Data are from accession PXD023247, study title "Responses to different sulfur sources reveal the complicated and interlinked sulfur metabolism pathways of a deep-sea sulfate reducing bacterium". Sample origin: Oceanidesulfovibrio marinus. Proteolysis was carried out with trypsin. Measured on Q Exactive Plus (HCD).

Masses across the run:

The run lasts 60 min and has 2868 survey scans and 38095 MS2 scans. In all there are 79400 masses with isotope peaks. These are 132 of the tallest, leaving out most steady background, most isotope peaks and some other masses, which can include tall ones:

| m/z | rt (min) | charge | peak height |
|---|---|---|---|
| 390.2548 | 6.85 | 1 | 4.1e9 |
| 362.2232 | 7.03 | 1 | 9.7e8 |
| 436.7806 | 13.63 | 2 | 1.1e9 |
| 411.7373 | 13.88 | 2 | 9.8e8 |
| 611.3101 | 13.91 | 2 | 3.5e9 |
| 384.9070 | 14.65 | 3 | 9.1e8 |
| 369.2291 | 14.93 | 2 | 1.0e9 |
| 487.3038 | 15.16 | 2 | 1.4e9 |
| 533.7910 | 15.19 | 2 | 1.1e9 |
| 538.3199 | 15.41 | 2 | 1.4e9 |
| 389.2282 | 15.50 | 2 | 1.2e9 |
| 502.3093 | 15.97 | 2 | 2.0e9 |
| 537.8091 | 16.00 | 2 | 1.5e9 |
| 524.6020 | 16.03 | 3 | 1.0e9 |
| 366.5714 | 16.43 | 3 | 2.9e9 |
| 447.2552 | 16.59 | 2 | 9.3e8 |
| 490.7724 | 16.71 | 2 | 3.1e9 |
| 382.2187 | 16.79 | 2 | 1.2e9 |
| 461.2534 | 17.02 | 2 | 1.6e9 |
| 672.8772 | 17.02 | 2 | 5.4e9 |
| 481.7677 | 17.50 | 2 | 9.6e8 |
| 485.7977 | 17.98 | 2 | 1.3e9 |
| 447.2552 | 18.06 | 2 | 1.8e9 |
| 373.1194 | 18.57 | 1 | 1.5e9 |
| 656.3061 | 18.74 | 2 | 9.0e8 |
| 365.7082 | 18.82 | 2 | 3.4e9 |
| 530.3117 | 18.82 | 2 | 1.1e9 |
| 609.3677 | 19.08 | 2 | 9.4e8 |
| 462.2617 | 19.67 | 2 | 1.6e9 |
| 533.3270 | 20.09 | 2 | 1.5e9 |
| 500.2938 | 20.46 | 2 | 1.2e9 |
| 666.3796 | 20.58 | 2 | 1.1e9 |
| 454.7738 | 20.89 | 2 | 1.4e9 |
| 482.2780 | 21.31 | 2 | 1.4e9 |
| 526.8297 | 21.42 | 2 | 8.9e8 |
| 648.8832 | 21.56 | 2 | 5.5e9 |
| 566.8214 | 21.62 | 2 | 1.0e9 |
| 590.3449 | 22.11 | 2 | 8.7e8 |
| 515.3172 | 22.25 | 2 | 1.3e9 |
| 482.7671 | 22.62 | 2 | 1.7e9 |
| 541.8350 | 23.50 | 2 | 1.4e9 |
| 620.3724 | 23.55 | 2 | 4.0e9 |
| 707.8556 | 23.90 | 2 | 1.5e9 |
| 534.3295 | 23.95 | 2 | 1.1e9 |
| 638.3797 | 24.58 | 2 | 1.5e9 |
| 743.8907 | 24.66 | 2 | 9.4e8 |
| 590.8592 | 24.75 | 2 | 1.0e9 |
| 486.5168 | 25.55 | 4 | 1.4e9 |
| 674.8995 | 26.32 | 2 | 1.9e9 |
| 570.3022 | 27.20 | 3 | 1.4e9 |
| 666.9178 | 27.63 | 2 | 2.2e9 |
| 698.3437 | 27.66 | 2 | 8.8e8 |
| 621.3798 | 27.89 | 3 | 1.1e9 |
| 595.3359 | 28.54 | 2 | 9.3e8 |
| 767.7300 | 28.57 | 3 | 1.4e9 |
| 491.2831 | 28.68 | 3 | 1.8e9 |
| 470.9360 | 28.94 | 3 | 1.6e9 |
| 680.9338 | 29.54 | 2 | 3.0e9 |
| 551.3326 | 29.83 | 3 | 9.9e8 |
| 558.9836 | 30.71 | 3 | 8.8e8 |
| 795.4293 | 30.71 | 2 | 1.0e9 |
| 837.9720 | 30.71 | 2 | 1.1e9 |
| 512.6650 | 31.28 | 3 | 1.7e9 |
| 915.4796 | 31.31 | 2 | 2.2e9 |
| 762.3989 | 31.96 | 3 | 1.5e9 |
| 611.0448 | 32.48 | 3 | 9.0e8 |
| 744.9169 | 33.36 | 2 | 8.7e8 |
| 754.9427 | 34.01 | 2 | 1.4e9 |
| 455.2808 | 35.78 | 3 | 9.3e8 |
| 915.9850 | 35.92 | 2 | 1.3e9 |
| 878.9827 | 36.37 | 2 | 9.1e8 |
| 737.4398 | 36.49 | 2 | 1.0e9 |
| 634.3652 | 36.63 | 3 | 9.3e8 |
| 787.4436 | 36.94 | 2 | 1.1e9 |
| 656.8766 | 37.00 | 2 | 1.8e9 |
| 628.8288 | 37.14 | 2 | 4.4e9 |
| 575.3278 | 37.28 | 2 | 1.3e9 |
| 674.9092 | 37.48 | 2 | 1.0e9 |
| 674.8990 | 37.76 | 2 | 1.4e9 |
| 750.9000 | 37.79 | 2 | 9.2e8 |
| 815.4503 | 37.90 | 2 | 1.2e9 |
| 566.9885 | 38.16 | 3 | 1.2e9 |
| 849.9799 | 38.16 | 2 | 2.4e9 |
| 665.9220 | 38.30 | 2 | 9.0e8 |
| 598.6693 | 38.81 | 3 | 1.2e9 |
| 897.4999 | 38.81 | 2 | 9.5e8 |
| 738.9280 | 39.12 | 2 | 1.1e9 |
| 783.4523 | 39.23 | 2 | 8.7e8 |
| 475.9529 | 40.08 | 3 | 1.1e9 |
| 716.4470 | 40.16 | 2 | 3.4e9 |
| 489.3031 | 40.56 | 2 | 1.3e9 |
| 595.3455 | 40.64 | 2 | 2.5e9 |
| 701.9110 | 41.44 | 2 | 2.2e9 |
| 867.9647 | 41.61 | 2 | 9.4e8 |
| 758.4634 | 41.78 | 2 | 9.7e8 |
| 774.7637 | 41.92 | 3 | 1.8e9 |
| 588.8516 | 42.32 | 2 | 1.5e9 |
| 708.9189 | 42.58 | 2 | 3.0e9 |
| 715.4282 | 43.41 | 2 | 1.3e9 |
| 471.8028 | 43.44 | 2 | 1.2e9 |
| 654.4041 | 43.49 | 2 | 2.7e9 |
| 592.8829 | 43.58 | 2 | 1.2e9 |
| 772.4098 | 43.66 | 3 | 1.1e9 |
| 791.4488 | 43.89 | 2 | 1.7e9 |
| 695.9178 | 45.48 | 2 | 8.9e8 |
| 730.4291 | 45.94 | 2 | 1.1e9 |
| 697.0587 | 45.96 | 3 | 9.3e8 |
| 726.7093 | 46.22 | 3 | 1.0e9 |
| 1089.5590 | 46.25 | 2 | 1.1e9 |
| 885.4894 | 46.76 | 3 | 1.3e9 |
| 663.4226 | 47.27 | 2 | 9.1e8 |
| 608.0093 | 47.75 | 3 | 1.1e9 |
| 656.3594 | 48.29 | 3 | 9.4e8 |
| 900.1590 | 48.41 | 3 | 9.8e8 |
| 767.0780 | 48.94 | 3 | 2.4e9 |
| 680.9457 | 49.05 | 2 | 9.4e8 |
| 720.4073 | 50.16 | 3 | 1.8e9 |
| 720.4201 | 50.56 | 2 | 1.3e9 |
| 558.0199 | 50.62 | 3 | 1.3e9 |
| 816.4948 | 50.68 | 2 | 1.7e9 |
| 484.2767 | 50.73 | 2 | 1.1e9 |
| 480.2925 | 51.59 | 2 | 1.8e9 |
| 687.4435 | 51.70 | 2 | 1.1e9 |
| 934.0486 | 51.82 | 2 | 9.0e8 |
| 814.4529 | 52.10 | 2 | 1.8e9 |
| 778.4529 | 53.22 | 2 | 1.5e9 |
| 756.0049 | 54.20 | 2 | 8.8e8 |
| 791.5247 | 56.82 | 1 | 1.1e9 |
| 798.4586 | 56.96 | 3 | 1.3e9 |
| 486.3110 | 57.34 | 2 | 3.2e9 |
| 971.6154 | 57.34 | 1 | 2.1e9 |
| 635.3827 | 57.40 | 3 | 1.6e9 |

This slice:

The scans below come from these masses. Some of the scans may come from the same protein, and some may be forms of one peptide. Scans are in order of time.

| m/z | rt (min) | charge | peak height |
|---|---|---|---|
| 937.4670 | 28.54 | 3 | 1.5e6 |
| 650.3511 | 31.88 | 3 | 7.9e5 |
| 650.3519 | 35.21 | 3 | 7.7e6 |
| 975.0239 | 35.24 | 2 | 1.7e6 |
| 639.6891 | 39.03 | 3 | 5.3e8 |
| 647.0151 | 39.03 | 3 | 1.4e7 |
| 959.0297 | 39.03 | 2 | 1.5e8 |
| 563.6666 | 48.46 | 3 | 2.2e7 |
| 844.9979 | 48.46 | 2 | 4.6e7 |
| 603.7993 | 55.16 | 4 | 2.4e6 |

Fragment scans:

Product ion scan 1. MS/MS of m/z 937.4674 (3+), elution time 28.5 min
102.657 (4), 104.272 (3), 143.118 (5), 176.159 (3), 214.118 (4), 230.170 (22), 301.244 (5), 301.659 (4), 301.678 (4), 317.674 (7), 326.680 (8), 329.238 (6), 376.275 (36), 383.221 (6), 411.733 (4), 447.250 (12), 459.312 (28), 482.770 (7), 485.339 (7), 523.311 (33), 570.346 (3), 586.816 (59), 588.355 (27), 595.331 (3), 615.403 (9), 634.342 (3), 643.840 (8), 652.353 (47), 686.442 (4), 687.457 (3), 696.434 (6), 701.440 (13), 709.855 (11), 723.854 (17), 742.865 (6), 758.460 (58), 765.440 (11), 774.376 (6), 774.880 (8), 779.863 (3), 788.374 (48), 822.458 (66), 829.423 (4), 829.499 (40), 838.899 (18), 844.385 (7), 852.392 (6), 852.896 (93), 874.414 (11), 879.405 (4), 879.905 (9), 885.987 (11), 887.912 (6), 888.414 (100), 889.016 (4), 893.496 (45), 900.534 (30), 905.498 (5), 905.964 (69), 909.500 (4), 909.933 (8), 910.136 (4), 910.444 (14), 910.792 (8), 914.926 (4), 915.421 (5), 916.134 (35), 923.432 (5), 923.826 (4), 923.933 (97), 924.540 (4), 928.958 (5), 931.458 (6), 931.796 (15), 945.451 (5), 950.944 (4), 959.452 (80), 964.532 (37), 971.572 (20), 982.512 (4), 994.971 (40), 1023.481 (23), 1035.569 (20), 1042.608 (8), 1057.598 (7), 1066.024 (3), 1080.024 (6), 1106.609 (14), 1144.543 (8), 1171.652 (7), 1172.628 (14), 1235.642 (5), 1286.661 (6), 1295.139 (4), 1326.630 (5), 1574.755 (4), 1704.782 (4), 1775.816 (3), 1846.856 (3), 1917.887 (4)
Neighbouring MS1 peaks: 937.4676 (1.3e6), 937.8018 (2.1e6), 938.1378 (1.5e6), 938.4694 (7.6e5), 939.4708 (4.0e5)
Identified fragments:
ion	m/z
y1 +K(+229.16)	376.275
y2 +M(+15.99)	523.311
y3 +E	652.353
y3²⁺	326.680
y4 +L	765.440
y4²⁺	383.221
y5 +G	822.458
y5²⁺	411.733
y6 +A	893.496
y6²⁺	447.250
y7 +A	964.532
y7²⁺	482.770
y8 +A	1035.569
y9 +A	1106.609
y10 +E	1235.642
b1 +(+229.16)-V	329.238
b2 +R	485.339
b4 +PN	696.434
b7 +PTY	1057.598
b8 +D	1172.628
b8²⁺	586.816
b9 +N	1286.661
b9²⁺	643.840
b10²⁺ +C(+57.02)	723.854
b11²⁺ +E	788.374
b12 +E	1704.782
b12²⁺	852.896
b13 +A	1775.816
b13²⁺	888.414
b14 +A	1846.856
b14²⁺	923.933
b15 +A	1917.887
b15²⁺	959.452
b16²⁺ +A	994.971
b17²⁺ +G	1023.481
b18²⁺ +L	1080.024
b19²⁺ +E	1144.543
y2-CH4SO	459.312
y3-CH4SO	588.355
y3-H2O	634.342
y3-H2O²⁺	317.674
y4-CH4SO	701.440
y5-CH4SO	758.460
y6-CH4SO	829.499
y7-CH4SO	900.534
y8-CH4SO	971.572
y9-CH4SO	1042.608
y10-CH4SO	1171.652
b11-NH3²⁺	779.863
b12-NH3²⁺	844.385
b13-H2O²⁺	879.405
b13-NH3²⁺	879.905
b14-H2O²⁺	914.926
b14-NH3²⁺	915.421
b15-NH3²⁺	950.944
a1	301.244
precursor-CH4SO³⁺	916.134
precursor-H2O³⁺	931.458
precursor-NH3³⁺	931.796
internal AAA	214.118
intact tag	230.170
Best candidate: (+229.16)-VRPNPTYDNC(+57.02)EEAAAAGLEM(+15.99)K(+229.16) (99%)
Source protein: Alcohol dehydrogenase (DQK91_04400, A0A6P1ZLB7)

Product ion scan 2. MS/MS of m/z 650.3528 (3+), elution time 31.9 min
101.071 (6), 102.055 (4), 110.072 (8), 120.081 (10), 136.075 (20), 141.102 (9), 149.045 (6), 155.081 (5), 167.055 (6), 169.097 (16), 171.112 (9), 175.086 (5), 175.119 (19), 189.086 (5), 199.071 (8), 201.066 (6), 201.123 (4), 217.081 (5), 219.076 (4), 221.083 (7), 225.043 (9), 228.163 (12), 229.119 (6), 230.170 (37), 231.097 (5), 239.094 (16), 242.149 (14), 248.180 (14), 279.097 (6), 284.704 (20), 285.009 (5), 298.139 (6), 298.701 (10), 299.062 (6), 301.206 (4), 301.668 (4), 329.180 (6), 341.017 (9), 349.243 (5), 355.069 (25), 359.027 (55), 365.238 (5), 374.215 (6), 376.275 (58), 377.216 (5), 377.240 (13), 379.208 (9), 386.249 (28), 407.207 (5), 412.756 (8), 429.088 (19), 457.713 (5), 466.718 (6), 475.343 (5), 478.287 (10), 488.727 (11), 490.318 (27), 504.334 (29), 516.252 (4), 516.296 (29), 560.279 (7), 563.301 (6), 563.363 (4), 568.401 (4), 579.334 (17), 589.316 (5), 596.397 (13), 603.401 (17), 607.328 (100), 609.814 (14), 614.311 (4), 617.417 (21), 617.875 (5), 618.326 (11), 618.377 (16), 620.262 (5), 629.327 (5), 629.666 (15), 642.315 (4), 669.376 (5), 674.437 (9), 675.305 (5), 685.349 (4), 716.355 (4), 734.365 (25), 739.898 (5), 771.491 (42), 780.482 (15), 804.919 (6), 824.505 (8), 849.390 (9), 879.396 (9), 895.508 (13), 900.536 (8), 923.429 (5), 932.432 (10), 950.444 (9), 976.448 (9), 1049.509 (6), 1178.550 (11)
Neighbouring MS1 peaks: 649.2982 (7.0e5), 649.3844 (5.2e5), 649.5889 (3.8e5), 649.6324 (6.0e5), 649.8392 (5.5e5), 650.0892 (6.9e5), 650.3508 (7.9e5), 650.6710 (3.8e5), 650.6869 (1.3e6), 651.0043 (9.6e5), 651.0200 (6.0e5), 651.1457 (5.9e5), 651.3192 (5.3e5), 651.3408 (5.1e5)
Identified fragments:
ion	m/z
y1 +K(+229.16)	376.275
y2 +N	490.318
y3 +L	603.401
y4 +A	674.437
y5 +P	771.491
y5²⁺	386.249
y6 +E	900.536
b1 +(+229.16)-A	301.206
b4 +SGA	516.296
b5 +W(+31.99)	734.365
b6 +D	849.390
b7 +T	950.444
b8 +V	1049.509
b9 +E	1178.550
b5-H2O	716.355
b7-H2O	932.432
internal EPA	298.139
Imm-E	102.055
intact tag	230.170
Best candidate: (+229.16)-ASGAW(+31.99)DTVEPALNK(+229.16) (90%)
Source protein: Alcohol dehydrogenase (DQK91_04400, A0A6P1ZLB7)

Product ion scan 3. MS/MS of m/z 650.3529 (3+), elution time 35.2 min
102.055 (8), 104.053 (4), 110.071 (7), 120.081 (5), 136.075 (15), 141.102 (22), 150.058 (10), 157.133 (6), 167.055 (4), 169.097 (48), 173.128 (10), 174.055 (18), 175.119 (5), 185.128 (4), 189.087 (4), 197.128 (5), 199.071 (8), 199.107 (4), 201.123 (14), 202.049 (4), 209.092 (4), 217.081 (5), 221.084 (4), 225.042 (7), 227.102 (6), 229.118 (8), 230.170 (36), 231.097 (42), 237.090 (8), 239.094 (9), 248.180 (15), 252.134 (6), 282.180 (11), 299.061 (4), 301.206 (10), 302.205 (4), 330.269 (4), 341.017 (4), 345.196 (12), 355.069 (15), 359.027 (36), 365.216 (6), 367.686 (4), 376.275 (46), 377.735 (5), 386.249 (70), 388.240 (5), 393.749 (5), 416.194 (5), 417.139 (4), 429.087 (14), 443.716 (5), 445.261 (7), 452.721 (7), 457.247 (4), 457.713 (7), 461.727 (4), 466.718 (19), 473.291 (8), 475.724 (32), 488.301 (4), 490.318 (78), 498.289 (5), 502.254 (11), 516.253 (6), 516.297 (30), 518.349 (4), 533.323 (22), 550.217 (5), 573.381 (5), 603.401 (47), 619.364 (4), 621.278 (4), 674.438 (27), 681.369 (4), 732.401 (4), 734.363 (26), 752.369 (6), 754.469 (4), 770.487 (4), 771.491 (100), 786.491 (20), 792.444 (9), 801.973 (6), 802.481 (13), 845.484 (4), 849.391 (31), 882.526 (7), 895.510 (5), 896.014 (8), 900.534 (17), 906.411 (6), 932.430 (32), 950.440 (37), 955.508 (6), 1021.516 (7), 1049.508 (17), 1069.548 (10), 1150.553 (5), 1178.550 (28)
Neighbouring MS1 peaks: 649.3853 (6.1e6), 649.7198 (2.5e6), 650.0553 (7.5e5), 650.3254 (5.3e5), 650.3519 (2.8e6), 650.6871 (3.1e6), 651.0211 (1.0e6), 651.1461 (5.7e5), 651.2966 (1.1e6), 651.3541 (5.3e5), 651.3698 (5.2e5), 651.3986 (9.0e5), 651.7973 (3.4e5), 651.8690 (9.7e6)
The same precursor as scan 2, but 3 min later. The peaks in common include scan 2's b9, y1, y2, y3, y4, y5, y5²⁺ and y6.
Identified fragments:
ion	m/z
y1 +K(+229.16)	376.275
y2 +N	490.318
y3 +L	603.401
y3²⁺	302.205
y4 +A	674.438
y5 +P	771.491
y5²⁺	386.249
y6 +E	900.534
b1 +(+229.16)-A	301.206
b2 +S	388.240
b3 +G	445.261
b4 +A	516.297
b5 +W(+31.99)	734.363
b6 +D	849.391
b7 +T	950.440
b8 +V	1049.508
b9 +E	1178.550
y2-NH3	473.291
y5-NH3	754.469
y5-NH3²⁺	377.735
y6-H2O	882.526
b4-H2O	498.289
b7-H2O	932.430
a4	488.301
a8	1021.516
a9	1150.553
internal PA-CO	141.102
internal AL-CO	157.133
internal PA	169.097
internal TV-CO	173.128
internal AL	185.128
internal DT-CO	189.087
internal DT-H2O	199.071
internal EP-CO	199.107
internal TV	201.123
internal EP-H2O	209.092
internal DT	217.081
internal EP	227.102
internal VE	229.118
internal PAL	282.180
Imm-E	102.055
intact tag	230.170
Best candidate: (+229.16)-ASGAW(+31.99)DTVEPALNK(+229.16) (90%)
Source protein: Alcohol dehydrogenase (DQK91_04400, A0A6P1ZLB7)

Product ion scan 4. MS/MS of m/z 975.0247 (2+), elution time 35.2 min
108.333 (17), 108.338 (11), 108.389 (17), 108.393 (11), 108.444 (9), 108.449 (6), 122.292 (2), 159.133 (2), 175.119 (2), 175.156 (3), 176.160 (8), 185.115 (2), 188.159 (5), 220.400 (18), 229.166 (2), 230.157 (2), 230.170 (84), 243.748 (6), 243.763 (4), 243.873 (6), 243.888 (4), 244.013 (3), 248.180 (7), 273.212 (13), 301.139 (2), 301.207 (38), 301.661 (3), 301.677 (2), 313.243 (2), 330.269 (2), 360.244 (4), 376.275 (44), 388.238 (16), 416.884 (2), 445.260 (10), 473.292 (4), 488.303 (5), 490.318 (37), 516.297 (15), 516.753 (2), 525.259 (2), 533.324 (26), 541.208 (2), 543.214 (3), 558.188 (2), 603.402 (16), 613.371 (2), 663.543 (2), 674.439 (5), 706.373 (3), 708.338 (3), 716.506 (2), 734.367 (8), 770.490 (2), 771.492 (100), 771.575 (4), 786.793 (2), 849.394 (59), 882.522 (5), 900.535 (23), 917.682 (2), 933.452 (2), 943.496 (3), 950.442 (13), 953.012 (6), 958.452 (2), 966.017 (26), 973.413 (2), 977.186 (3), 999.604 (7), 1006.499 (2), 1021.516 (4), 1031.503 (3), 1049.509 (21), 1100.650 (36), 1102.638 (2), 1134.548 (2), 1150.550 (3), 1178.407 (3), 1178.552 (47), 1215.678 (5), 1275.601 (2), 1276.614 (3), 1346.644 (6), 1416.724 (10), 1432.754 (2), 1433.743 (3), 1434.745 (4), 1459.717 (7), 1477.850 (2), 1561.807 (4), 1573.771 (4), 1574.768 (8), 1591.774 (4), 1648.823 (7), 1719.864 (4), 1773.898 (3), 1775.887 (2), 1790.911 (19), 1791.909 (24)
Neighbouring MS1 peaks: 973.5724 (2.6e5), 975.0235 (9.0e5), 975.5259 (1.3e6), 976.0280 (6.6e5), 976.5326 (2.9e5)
Same neutral mass as scan 2, at another charge, but 3 min later. Shared peaks include that scan's b8, b9, y1, y2, y3, y4, y5 and y6.
Identified fragments:
ion	m/z
y1 +K(+229.16)	376.275
y2 +N	490.318
y3 +L	603.402
y4 +A	674.439
y5 +P	771.492
y6 +E	900.535
y7 +V	999.604
y8 +T	1100.650
y9 +D	1215.678
y10 +W(+31.99)	1433.743
y12 +GA	1561.807
y13 +S	1648.823
b1 +(+229.16)-A	301.207
b2 +S	388.238
b3 +G	445.260
b4 +A	516.297
b5 +W(+31.99)	734.367
b6 +D	849.394
b7 +T	950.442
b8 +V	1049.509
b9 +E	1178.552
b10 +P	1275.601
b11 +A	1346.644
b12 +L	1459.717
b13 +N	1573.771
y2-NH3	473.292
y6-H2O	882.522
y10-NH3	1416.724
b8-H2O	1031.503
a1	273.212
a2	360.244
a4	488.303
a5	706.373
a8	1021.516
a9	1150.550
precursor-H2O²⁺	966.017
intact tag	230.170
b10 M+1	1276.614
y10 M+1	1434.745
b13 M+1	1574.768
Best candidate: (+229.16)-ASGAW(+31.99)DTVEPALNK(+229.16) (90%)
Source protein: Alcohol dehydrogenase (DQK91_04400, A0A6P1ZLB7)

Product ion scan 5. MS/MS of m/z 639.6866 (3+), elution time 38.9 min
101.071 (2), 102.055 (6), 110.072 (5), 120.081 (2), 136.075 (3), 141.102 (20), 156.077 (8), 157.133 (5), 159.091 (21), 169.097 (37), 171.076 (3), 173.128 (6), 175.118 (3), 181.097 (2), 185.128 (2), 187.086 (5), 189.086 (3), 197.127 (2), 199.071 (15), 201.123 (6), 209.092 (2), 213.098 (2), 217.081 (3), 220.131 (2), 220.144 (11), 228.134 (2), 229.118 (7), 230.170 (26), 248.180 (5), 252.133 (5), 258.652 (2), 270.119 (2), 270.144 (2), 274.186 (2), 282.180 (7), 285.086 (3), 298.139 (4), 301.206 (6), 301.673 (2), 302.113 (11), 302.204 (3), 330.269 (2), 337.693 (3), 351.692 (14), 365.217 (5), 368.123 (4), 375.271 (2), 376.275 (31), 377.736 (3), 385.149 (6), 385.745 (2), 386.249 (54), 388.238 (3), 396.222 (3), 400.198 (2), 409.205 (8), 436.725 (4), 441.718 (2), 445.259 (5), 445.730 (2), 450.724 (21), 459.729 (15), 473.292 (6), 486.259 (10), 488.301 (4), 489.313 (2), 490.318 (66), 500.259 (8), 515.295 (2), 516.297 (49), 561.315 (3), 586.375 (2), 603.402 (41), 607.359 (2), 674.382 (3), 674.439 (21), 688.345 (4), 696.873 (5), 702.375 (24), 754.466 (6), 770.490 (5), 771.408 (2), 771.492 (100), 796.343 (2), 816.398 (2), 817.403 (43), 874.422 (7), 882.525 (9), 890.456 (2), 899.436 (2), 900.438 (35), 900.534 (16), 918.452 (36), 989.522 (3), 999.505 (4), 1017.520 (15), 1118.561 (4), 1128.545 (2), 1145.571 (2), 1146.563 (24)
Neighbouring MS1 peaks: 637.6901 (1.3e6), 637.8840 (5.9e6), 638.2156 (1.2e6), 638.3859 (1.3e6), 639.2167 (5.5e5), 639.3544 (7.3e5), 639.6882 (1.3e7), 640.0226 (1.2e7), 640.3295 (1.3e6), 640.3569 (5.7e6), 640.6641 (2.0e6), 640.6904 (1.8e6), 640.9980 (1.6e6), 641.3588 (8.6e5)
Relative to scan 4, this peptide measures about 32.00 Da lighter. The peaks in common include scan 4's b3, b4, y1, y2, y3, y4, y5 and y6. Moved by the same mass: scan 4's b5 to 702.375, b6 to 817.403, b7 to 918.452, b8 to 1017.520, b9 to 1146.563.
Identified fragments:
ion	m/z
y1 +K(+229.16)	376.275
y2 +N	490.318
y3 +L	603.402
y3²⁺	302.204
y4 +A	674.439
y5 +P	771.492
y5²⁺	386.249
y6 +E	900.534
b1 +(+229.16)-A	301.206
b2 +S	388.238
b3 +G	445.259
b4 +A	516.297
b5 +W	702.375
b6 +D	817.403
b7 +T	918.452
b8 +V	1017.520
b9 +E	1146.563
y2-NH3	473.292
y3-NH3	586.375
y5-NH3	754.466
y5-NH3²⁺	377.736
y6-H2O	882.525
b7-H2O	900.438
b8-H2O	999.505
b9-H2O	1128.545
a4	488.301
a5	674.382
a7	890.456
a8	989.522
a9	1118.561
internal PA-CO	141.102
internal AL-CO	157.133
internal PA	169.097
internal TV-CO	173.128
internal AL	185.128
internal DT-CO	189.086
internal DT-H2O	199.071
internal TV	201.123
internal DT	217.081
internal LN	228.134
internal VE	229.118
internal PAL	282.180
internal EPA	298.139
internal WD	302.113
internal PALN	396.222
Imm-E	102.055
Imm-W	159.091
intact tag	230.170
Best candidate: (+229.16)-ASGAWDTVEPALNK(+229.16) (99%)
Source protein: Alcohol dehydrogenase (DQK91_04400, A0A6P1ZLB7)

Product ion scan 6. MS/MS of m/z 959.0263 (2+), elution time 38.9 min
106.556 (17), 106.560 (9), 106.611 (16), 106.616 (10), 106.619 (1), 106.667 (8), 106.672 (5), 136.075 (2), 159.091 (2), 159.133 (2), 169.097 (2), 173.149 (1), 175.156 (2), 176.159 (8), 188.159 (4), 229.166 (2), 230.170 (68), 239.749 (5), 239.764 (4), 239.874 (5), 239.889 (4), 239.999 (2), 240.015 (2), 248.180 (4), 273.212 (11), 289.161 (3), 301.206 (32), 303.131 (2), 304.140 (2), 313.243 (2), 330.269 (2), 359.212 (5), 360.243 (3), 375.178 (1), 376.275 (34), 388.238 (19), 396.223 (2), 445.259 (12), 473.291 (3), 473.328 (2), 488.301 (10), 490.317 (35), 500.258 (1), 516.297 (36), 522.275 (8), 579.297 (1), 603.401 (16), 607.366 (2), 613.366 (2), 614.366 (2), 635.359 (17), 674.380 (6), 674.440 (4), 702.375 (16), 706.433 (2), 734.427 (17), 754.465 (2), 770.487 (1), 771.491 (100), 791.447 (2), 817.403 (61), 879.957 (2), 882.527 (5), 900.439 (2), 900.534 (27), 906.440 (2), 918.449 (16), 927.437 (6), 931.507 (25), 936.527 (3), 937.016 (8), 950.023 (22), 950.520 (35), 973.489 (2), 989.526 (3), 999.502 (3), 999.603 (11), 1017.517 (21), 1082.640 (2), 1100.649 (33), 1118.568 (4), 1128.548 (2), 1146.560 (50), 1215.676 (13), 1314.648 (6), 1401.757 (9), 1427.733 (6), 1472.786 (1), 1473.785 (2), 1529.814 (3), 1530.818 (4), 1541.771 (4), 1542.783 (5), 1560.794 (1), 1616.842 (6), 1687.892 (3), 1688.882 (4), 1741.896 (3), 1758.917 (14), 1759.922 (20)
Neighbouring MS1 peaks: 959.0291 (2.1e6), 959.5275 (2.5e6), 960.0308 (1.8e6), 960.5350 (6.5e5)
Same neutral mass as scan 5, at another charge and at about the same time. Shared peaks include that scan's b8, b9, y1, y2, y3, y4, y5 and y6.
Identified fragments:
ion	m/z
y1 +K(+229.16)	376.275
y2 +N	490.317
y3 +L	603.401
y4 +A	674.440
y5 +P	771.491
y6 +E	900.534
y7 +V	999.603
y8 +T	1100.649
y9 +D	1215.676
y10 +W	1401.757
y11 +A	1472.786
y12 +G	1529.814
y13 +S	1616.842
b1 +(+229.16)-A	301.206
b2 +S	388.238
b3 +G	445.259
b4 +A	516.297
b5 +W	702.375
b6 +D	817.403
b7 +T	918.449
b8 +V	1017.517
b9 +E	1146.560
b11 +PA	1314.648
b12 +L	1427.733
b13 +N	1541.771
y2-NH3	473.291
y5-NH3	754.465
y6-H2O	882.527
y8-H2O	1082.640
b7-H2O	900.439
b8-H2O	999.502
b9-H2O	1128.548
a1	273.212
a2	360.243
a4	488.301
a5	674.380
a8	989.526
a9	1118.568
precursor-H2O²⁺	950.023
precursor-NH3²⁺	950.520
internal PA	169.097
internal PALN	396.223
Imm-W	159.091
intact tag	230.170
y11 M+1	1473.785
y12 M+1	1530.818
b13 M+1	1542.783
Best candidate: (+229.16)-ASGAWDTVEPALNK(+229.16) (99%)
Source protein: Alcohol dehydrogenase (DQK91_04400, A0A6P1ZLB7)

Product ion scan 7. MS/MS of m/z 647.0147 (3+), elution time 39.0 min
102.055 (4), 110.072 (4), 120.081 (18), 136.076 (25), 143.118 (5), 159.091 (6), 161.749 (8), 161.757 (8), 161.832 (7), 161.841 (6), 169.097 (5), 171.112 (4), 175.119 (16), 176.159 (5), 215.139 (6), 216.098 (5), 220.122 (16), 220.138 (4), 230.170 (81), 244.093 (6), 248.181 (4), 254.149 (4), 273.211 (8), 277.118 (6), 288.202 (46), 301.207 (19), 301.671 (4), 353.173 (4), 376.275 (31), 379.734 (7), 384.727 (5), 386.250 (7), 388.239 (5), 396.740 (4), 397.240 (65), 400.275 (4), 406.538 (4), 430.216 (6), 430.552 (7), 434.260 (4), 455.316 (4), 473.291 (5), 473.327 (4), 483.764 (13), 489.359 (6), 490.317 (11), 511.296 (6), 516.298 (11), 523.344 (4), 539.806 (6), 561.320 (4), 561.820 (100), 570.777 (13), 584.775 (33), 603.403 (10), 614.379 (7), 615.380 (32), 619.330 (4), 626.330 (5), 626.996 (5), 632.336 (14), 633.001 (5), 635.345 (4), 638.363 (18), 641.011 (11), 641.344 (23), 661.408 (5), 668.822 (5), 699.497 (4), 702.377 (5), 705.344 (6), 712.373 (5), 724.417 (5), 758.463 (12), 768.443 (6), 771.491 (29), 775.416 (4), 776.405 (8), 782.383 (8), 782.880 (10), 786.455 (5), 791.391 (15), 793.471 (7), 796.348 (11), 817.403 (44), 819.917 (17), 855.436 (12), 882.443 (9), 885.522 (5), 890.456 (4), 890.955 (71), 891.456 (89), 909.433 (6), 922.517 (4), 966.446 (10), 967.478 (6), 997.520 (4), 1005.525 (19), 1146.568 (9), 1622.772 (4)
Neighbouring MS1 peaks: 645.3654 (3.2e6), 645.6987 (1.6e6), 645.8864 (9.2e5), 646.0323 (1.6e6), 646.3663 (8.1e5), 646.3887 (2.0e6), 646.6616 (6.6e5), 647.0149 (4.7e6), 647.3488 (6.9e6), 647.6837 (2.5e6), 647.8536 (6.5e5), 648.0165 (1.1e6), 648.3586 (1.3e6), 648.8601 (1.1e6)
Relative to scan 6, the neutral mass is about 21.98 Da heavier. Recurring here: scan 6's b2, b4, b5, b6, y1, y2, y3 and y5. Moved by the same mass: scan 6's y6 to 922.517.
Identified fragments:
ion	m/z
y1 +K(+229.16)	376.275
y2 +N	490.317
y3 +L	603.403
y5 +PA	771.491
y5²⁺	386.250
y6 +E(+21.98)	922.517
y7²⁺ +V	511.296
y8²⁺ +T	561.820
y9²⁺ +D	619.330
y10²⁺ +W	712.373
y12²⁺ +GA	776.405
y13²⁺ +S	819.917
b1 +(+229.16)-A	301.207
b2 +S	388.239
b4 +GA	516.298
b5 +W	702.377
b6 +D	817.403
y2-NH3	473.291
a1	273.211
precursor-H2O³⁺	641.011
precursor-NH3³⁺	641.344
internal SGA	216.098
Imm-W	159.091
intact tag	230.170
Best candidate: (+229.16)-ASGAWDTVEPALNK(+229.16) plus a sodium ion in place of a proton (+21.982 Da), site not determined (90%)
Source protein: Alcohol dehydrogenase (DQK91_04400, A0A6P1ZLB7)

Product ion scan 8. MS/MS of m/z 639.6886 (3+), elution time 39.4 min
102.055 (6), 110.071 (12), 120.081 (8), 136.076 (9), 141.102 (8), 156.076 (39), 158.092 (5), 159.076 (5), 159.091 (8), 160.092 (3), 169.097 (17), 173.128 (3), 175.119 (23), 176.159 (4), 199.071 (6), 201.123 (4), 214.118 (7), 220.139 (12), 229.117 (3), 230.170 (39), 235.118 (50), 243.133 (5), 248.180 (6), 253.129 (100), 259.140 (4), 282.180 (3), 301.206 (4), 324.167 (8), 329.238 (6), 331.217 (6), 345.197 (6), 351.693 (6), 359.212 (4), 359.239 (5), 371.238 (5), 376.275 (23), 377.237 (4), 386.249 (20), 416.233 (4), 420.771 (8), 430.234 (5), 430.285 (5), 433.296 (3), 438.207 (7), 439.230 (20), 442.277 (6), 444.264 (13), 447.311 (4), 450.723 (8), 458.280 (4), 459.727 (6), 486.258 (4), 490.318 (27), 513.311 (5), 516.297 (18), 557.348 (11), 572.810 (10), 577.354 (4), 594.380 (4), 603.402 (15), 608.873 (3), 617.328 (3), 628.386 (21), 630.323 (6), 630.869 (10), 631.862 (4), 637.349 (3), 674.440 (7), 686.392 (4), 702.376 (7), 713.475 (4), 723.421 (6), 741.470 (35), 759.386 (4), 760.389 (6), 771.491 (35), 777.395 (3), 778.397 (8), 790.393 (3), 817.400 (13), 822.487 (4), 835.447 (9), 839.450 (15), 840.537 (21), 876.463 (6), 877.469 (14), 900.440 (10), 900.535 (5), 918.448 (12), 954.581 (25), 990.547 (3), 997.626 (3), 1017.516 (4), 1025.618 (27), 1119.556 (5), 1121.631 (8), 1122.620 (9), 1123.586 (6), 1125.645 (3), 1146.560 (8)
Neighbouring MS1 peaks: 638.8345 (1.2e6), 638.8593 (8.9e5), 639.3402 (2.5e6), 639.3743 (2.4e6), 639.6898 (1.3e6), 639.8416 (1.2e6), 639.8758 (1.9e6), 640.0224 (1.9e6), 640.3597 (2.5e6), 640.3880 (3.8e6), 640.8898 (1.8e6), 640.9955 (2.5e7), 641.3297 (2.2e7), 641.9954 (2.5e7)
The same neutral mass as scan 6, at another charge. Shared peaks include that scan's b8, b9, y1, y2, y3, y4, y5 and y6.
Identified fragments:
ion	m/z
y1 +K(+229.16)	376.275
y2 +N	490.318
y3 +L	603.402
y4 +A	674.440
y5 +P	771.491
y5²⁺	386.249
y6 +E	900.535
b1 +(+229.16)-A	301.206
b4 +SGA	516.297
b5 +W	702.376
b6 +D	817.400
b7 +T	918.448
b8 +V	1017.516
b9 +E	1146.560
b7-H2O	900.440
internal PAL	282.180
Imm-E	102.055
Imm-W	159.091
intact tag	230.170
Best candidate: (+229.16)-ASGAWDTVEPALNK(+229.16) (99%)
Source protein: Alcohol dehydrogenase (DQK91_04400, A0A6P1ZLB7)

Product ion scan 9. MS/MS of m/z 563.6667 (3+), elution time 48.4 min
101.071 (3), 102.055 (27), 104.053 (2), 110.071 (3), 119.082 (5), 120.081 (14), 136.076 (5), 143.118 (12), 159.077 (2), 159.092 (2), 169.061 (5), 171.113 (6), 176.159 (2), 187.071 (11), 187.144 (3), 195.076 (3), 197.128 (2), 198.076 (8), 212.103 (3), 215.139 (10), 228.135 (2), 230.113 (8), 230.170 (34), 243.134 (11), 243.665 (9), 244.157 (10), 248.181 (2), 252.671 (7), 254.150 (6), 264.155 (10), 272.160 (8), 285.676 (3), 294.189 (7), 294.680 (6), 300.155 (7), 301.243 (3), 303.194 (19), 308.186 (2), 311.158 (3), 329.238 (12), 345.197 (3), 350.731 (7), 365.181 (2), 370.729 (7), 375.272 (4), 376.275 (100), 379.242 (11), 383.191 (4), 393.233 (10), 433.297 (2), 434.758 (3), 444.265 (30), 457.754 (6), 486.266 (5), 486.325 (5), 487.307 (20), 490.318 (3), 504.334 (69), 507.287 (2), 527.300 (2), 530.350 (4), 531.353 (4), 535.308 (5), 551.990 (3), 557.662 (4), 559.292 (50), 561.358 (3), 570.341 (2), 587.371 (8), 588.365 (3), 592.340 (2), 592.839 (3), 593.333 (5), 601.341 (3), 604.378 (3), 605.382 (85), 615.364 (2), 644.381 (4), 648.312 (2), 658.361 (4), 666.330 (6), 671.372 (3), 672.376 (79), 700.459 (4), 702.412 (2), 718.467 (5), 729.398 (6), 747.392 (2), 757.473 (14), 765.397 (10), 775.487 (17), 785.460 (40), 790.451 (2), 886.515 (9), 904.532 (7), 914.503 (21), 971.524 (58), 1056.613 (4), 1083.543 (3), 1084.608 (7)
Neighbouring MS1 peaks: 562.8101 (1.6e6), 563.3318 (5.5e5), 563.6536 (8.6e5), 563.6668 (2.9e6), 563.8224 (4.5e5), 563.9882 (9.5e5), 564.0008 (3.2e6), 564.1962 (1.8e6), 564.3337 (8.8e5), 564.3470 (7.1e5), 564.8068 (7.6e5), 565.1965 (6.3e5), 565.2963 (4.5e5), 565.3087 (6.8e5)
Identified fragments:
ion	m/z
y1 +K(+229.16)	376.275
y2 +Q	504.334
y2²⁺	252.671
y3 +T	605.382
y3²⁺	303.194
y4 +L	718.467
y5 +G	775.487
y6 +E	904.532
b1 +(+229.16)-V	329.238
b2 +N(+0.98)	444.265
b3 +D	559.292
b4 +I	672.376
b5 +L	785.460
b6 +E	914.503
b7 +G	971.524
b8 +L	1084.608
y2-H2O	486.325
y2-NH3	487.307
y2-NH3²⁺	244.157
y3-H2O	587.371
y3-H2O²⁺	294.189
y3-NH3²⁺	294.680
y4-H2O	700.459
y4-H2O²⁺	350.731
y5-H2O	757.473
y5-H2O²⁺	379.242
y6-H2O	886.515
a1	301.243
a4	644.381
a8	1056.613
precursor-H2O³⁺	557.662
internal GL-CO	143.118
internal EG-CO	159.077
internal EG-H2O	169.061
internal GL	171.113
internal EG	187.071
internal LT-CO	187.144
internal LT-H2O	197.128
internal TQ-H2O	212.103
internal LT	215.139
internal TQ	230.113
internal LE	243.134
internal GLT-H2O	254.150
internal GLT	272.160
internal LEG	300.155
Imm-Q	101.071
Imm-E	102.055
intact tag	230.170
Best candidate: (+229.16)-VN(+0.98)DILEGLTQK(+229.16) (99%)
Source protein: Alcohol dehydrogenase (DQK91_04400, A0A6P1ZLB7)

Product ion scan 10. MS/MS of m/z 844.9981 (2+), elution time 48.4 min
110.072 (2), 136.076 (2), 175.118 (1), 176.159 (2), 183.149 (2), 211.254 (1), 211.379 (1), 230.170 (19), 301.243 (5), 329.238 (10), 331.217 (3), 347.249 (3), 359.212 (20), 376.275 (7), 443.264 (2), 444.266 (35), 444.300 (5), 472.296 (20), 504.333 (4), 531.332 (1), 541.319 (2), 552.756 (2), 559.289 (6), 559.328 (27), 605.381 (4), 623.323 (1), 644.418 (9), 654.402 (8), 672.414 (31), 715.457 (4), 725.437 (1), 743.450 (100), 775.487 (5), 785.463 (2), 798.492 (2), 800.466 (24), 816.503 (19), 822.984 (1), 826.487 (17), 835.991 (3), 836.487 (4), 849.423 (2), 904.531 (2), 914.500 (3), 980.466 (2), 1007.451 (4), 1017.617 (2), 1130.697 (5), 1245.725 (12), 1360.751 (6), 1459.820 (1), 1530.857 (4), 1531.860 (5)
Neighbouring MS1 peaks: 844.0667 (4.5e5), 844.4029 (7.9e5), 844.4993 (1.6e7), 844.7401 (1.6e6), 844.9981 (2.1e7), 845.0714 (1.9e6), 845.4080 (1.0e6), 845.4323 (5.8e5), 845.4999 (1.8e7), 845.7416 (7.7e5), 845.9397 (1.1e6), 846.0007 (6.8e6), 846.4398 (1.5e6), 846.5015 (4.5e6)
Same neutral mass as scan 9, at another charge and at about the same time. Recurring here: scan 9's b3, b5, b6, y1, y2, y3, y5 and y6.
Identified fragments:
ion	m/z
y1 +K(+229.16)	376.275
y2 +Q	504.333
y3 +T	605.381
y5 +GL	775.487
y6 +E	904.531
y7 +L	1017.617
y8 +I	1130.697
y9 +D	1245.725
y10 +N(+0.98)	1360.751
b1 +(+229.16)-V	329.238
b2 +N(+0.98)	444.266
b3 +D	559.289
b5 +IL	785.463
b6 +E	914.500
a1	301.243
precursor-H2O²⁺	835.991
precursor-NH3²⁺	836.487
intact tag	230.170
Best candidate: (+229.16)-VN(+0.98)DILEGLTQK(+229.16) (99%)
Source protein: Alcohol dehydrogenase (DQK91_04400, A0A6P1ZLB7)

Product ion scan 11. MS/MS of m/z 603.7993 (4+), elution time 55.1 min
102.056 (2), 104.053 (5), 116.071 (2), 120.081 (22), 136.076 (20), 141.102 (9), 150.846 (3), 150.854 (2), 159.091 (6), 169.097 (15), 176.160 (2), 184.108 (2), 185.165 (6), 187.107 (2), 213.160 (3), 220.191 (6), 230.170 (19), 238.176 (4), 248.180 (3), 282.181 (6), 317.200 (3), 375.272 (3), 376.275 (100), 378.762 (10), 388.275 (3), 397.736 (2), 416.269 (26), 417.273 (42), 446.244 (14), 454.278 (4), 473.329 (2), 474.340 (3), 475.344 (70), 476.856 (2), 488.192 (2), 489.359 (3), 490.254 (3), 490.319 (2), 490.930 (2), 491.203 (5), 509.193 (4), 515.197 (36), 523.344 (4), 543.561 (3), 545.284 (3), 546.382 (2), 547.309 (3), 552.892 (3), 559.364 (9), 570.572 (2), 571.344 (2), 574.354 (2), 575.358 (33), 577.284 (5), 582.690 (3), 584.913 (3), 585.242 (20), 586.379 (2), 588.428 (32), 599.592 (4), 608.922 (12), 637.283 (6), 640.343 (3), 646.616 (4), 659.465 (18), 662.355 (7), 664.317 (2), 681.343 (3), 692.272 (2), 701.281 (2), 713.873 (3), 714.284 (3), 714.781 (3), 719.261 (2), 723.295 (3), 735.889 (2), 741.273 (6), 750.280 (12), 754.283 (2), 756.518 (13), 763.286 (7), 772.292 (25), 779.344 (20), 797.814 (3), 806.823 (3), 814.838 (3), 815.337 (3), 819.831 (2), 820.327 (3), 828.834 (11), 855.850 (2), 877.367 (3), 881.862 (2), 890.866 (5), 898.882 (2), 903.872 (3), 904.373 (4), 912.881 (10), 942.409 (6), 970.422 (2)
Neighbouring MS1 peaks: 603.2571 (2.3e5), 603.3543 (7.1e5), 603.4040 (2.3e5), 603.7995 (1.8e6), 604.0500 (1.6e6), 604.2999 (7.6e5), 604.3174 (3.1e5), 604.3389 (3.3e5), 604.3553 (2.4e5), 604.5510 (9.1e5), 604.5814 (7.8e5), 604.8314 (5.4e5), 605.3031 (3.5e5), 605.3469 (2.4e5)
Identified fragments:
ion	m/z
y1 +K(+229.16)	376.275
y2 +V	475.344
y2²⁺	238.176
y3 +L	588.428
y4 +A	659.465
y5 +P	756.518
y5²⁺	378.762
y8²⁺ +AD(+37.95)I	547.309
y10²⁺ +TE	662.355
y11²⁺ +F	735.889
b2 +(+229.16)-TD	446.244
b3 +M	577.284
b4 +S	664.317
b5 +D	779.344
b6 +Y	942.409
internal PA-CO	141.102
internal PA	169.097
internal LV-CO	185.165
internal LV	213.160
internal IPA	282.181
Imm-E	102.056
Imm-M	104.053
Imm-F	120.081
Imm-Y	136.076
intact tag	230.170
Best candidate: (+229.16)-TDMSDYFTEADIPALVK(+229.16), carrying a calcium ion in place of two protons (+37.947 Da) at an undetermined site (90%)
Source protein: Alcohol dehydrogenase (DQK91_04400, A0A6P1ZLB7)

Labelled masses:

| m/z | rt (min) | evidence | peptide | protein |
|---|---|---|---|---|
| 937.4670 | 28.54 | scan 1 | (+229.16)-VRPNPTYDNC(+57.02)EEAAAAGLEM(+15.99)K(+229.16) | Alcohol dehydrogenase (A0A6P1ZLB7) |
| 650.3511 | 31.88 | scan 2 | (+229.16)-ASGAW(+31.99)DTVEPALNK(+229.16) | Alcohol dehydrogenase (A0A6P1ZLB7) |
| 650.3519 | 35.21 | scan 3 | (+229.16)-ASGAW(+31.99)DTVEPALNK(+229.16) | Alcohol dehydrogenase (A0A6P1ZLB7) |
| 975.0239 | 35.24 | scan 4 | (+229.16)-ASGAW(+31.99)DTVEPALNK(+229.16) | Alcohol dehydrogenase (A0A6P1ZLB7) |
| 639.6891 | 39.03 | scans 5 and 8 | (+229.16)-ASGAWDTVEPALNK(+229.16) | Alcohol dehydrogenase (A0A6P1ZLB7) |
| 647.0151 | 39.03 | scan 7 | (+229.16)-ASGAWDTVEPALNK(+229.16) plus a sodium ion in place of a proton (+21.982 Da), site not determined | Alcohol dehydrogenase (A0A6P1ZLB7) |
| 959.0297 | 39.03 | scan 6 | (+229.16)-ASGAWDTVEPALNK(+229.16) | Alcohol dehydrogenase (A0A6P1ZLB7) |
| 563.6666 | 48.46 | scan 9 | (+229.16)-VN(+0.98)DILEGLTQK(+229.16) | Alcohol dehydrogenase (A0A6P1ZLB7) |
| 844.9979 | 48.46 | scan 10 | (+229.16)-VN(+0.98)DILEGLTQK(+229.16) | Alcohol dehydrogenase (A0A6P1ZLB7) |
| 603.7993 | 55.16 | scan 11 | (+229.16)-TDMSDYFTEADIPALVK(+229.16) with a calcium ion in place of two protons (+37.947 Da); the site is not settled | Alcohol dehydrogenase (A0A6P1ZLB7) |

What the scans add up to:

- Scans 1, 2, 3, 4, 5, 6, 7, 8, 9, 10 and 11: 4 peptides of Alcohol dehydrogenase (DQK91_04400, A0A6P1ZLB7). These scans cover residues 33-43, 59-72, 83-103 and 352-368 of its 400 residues.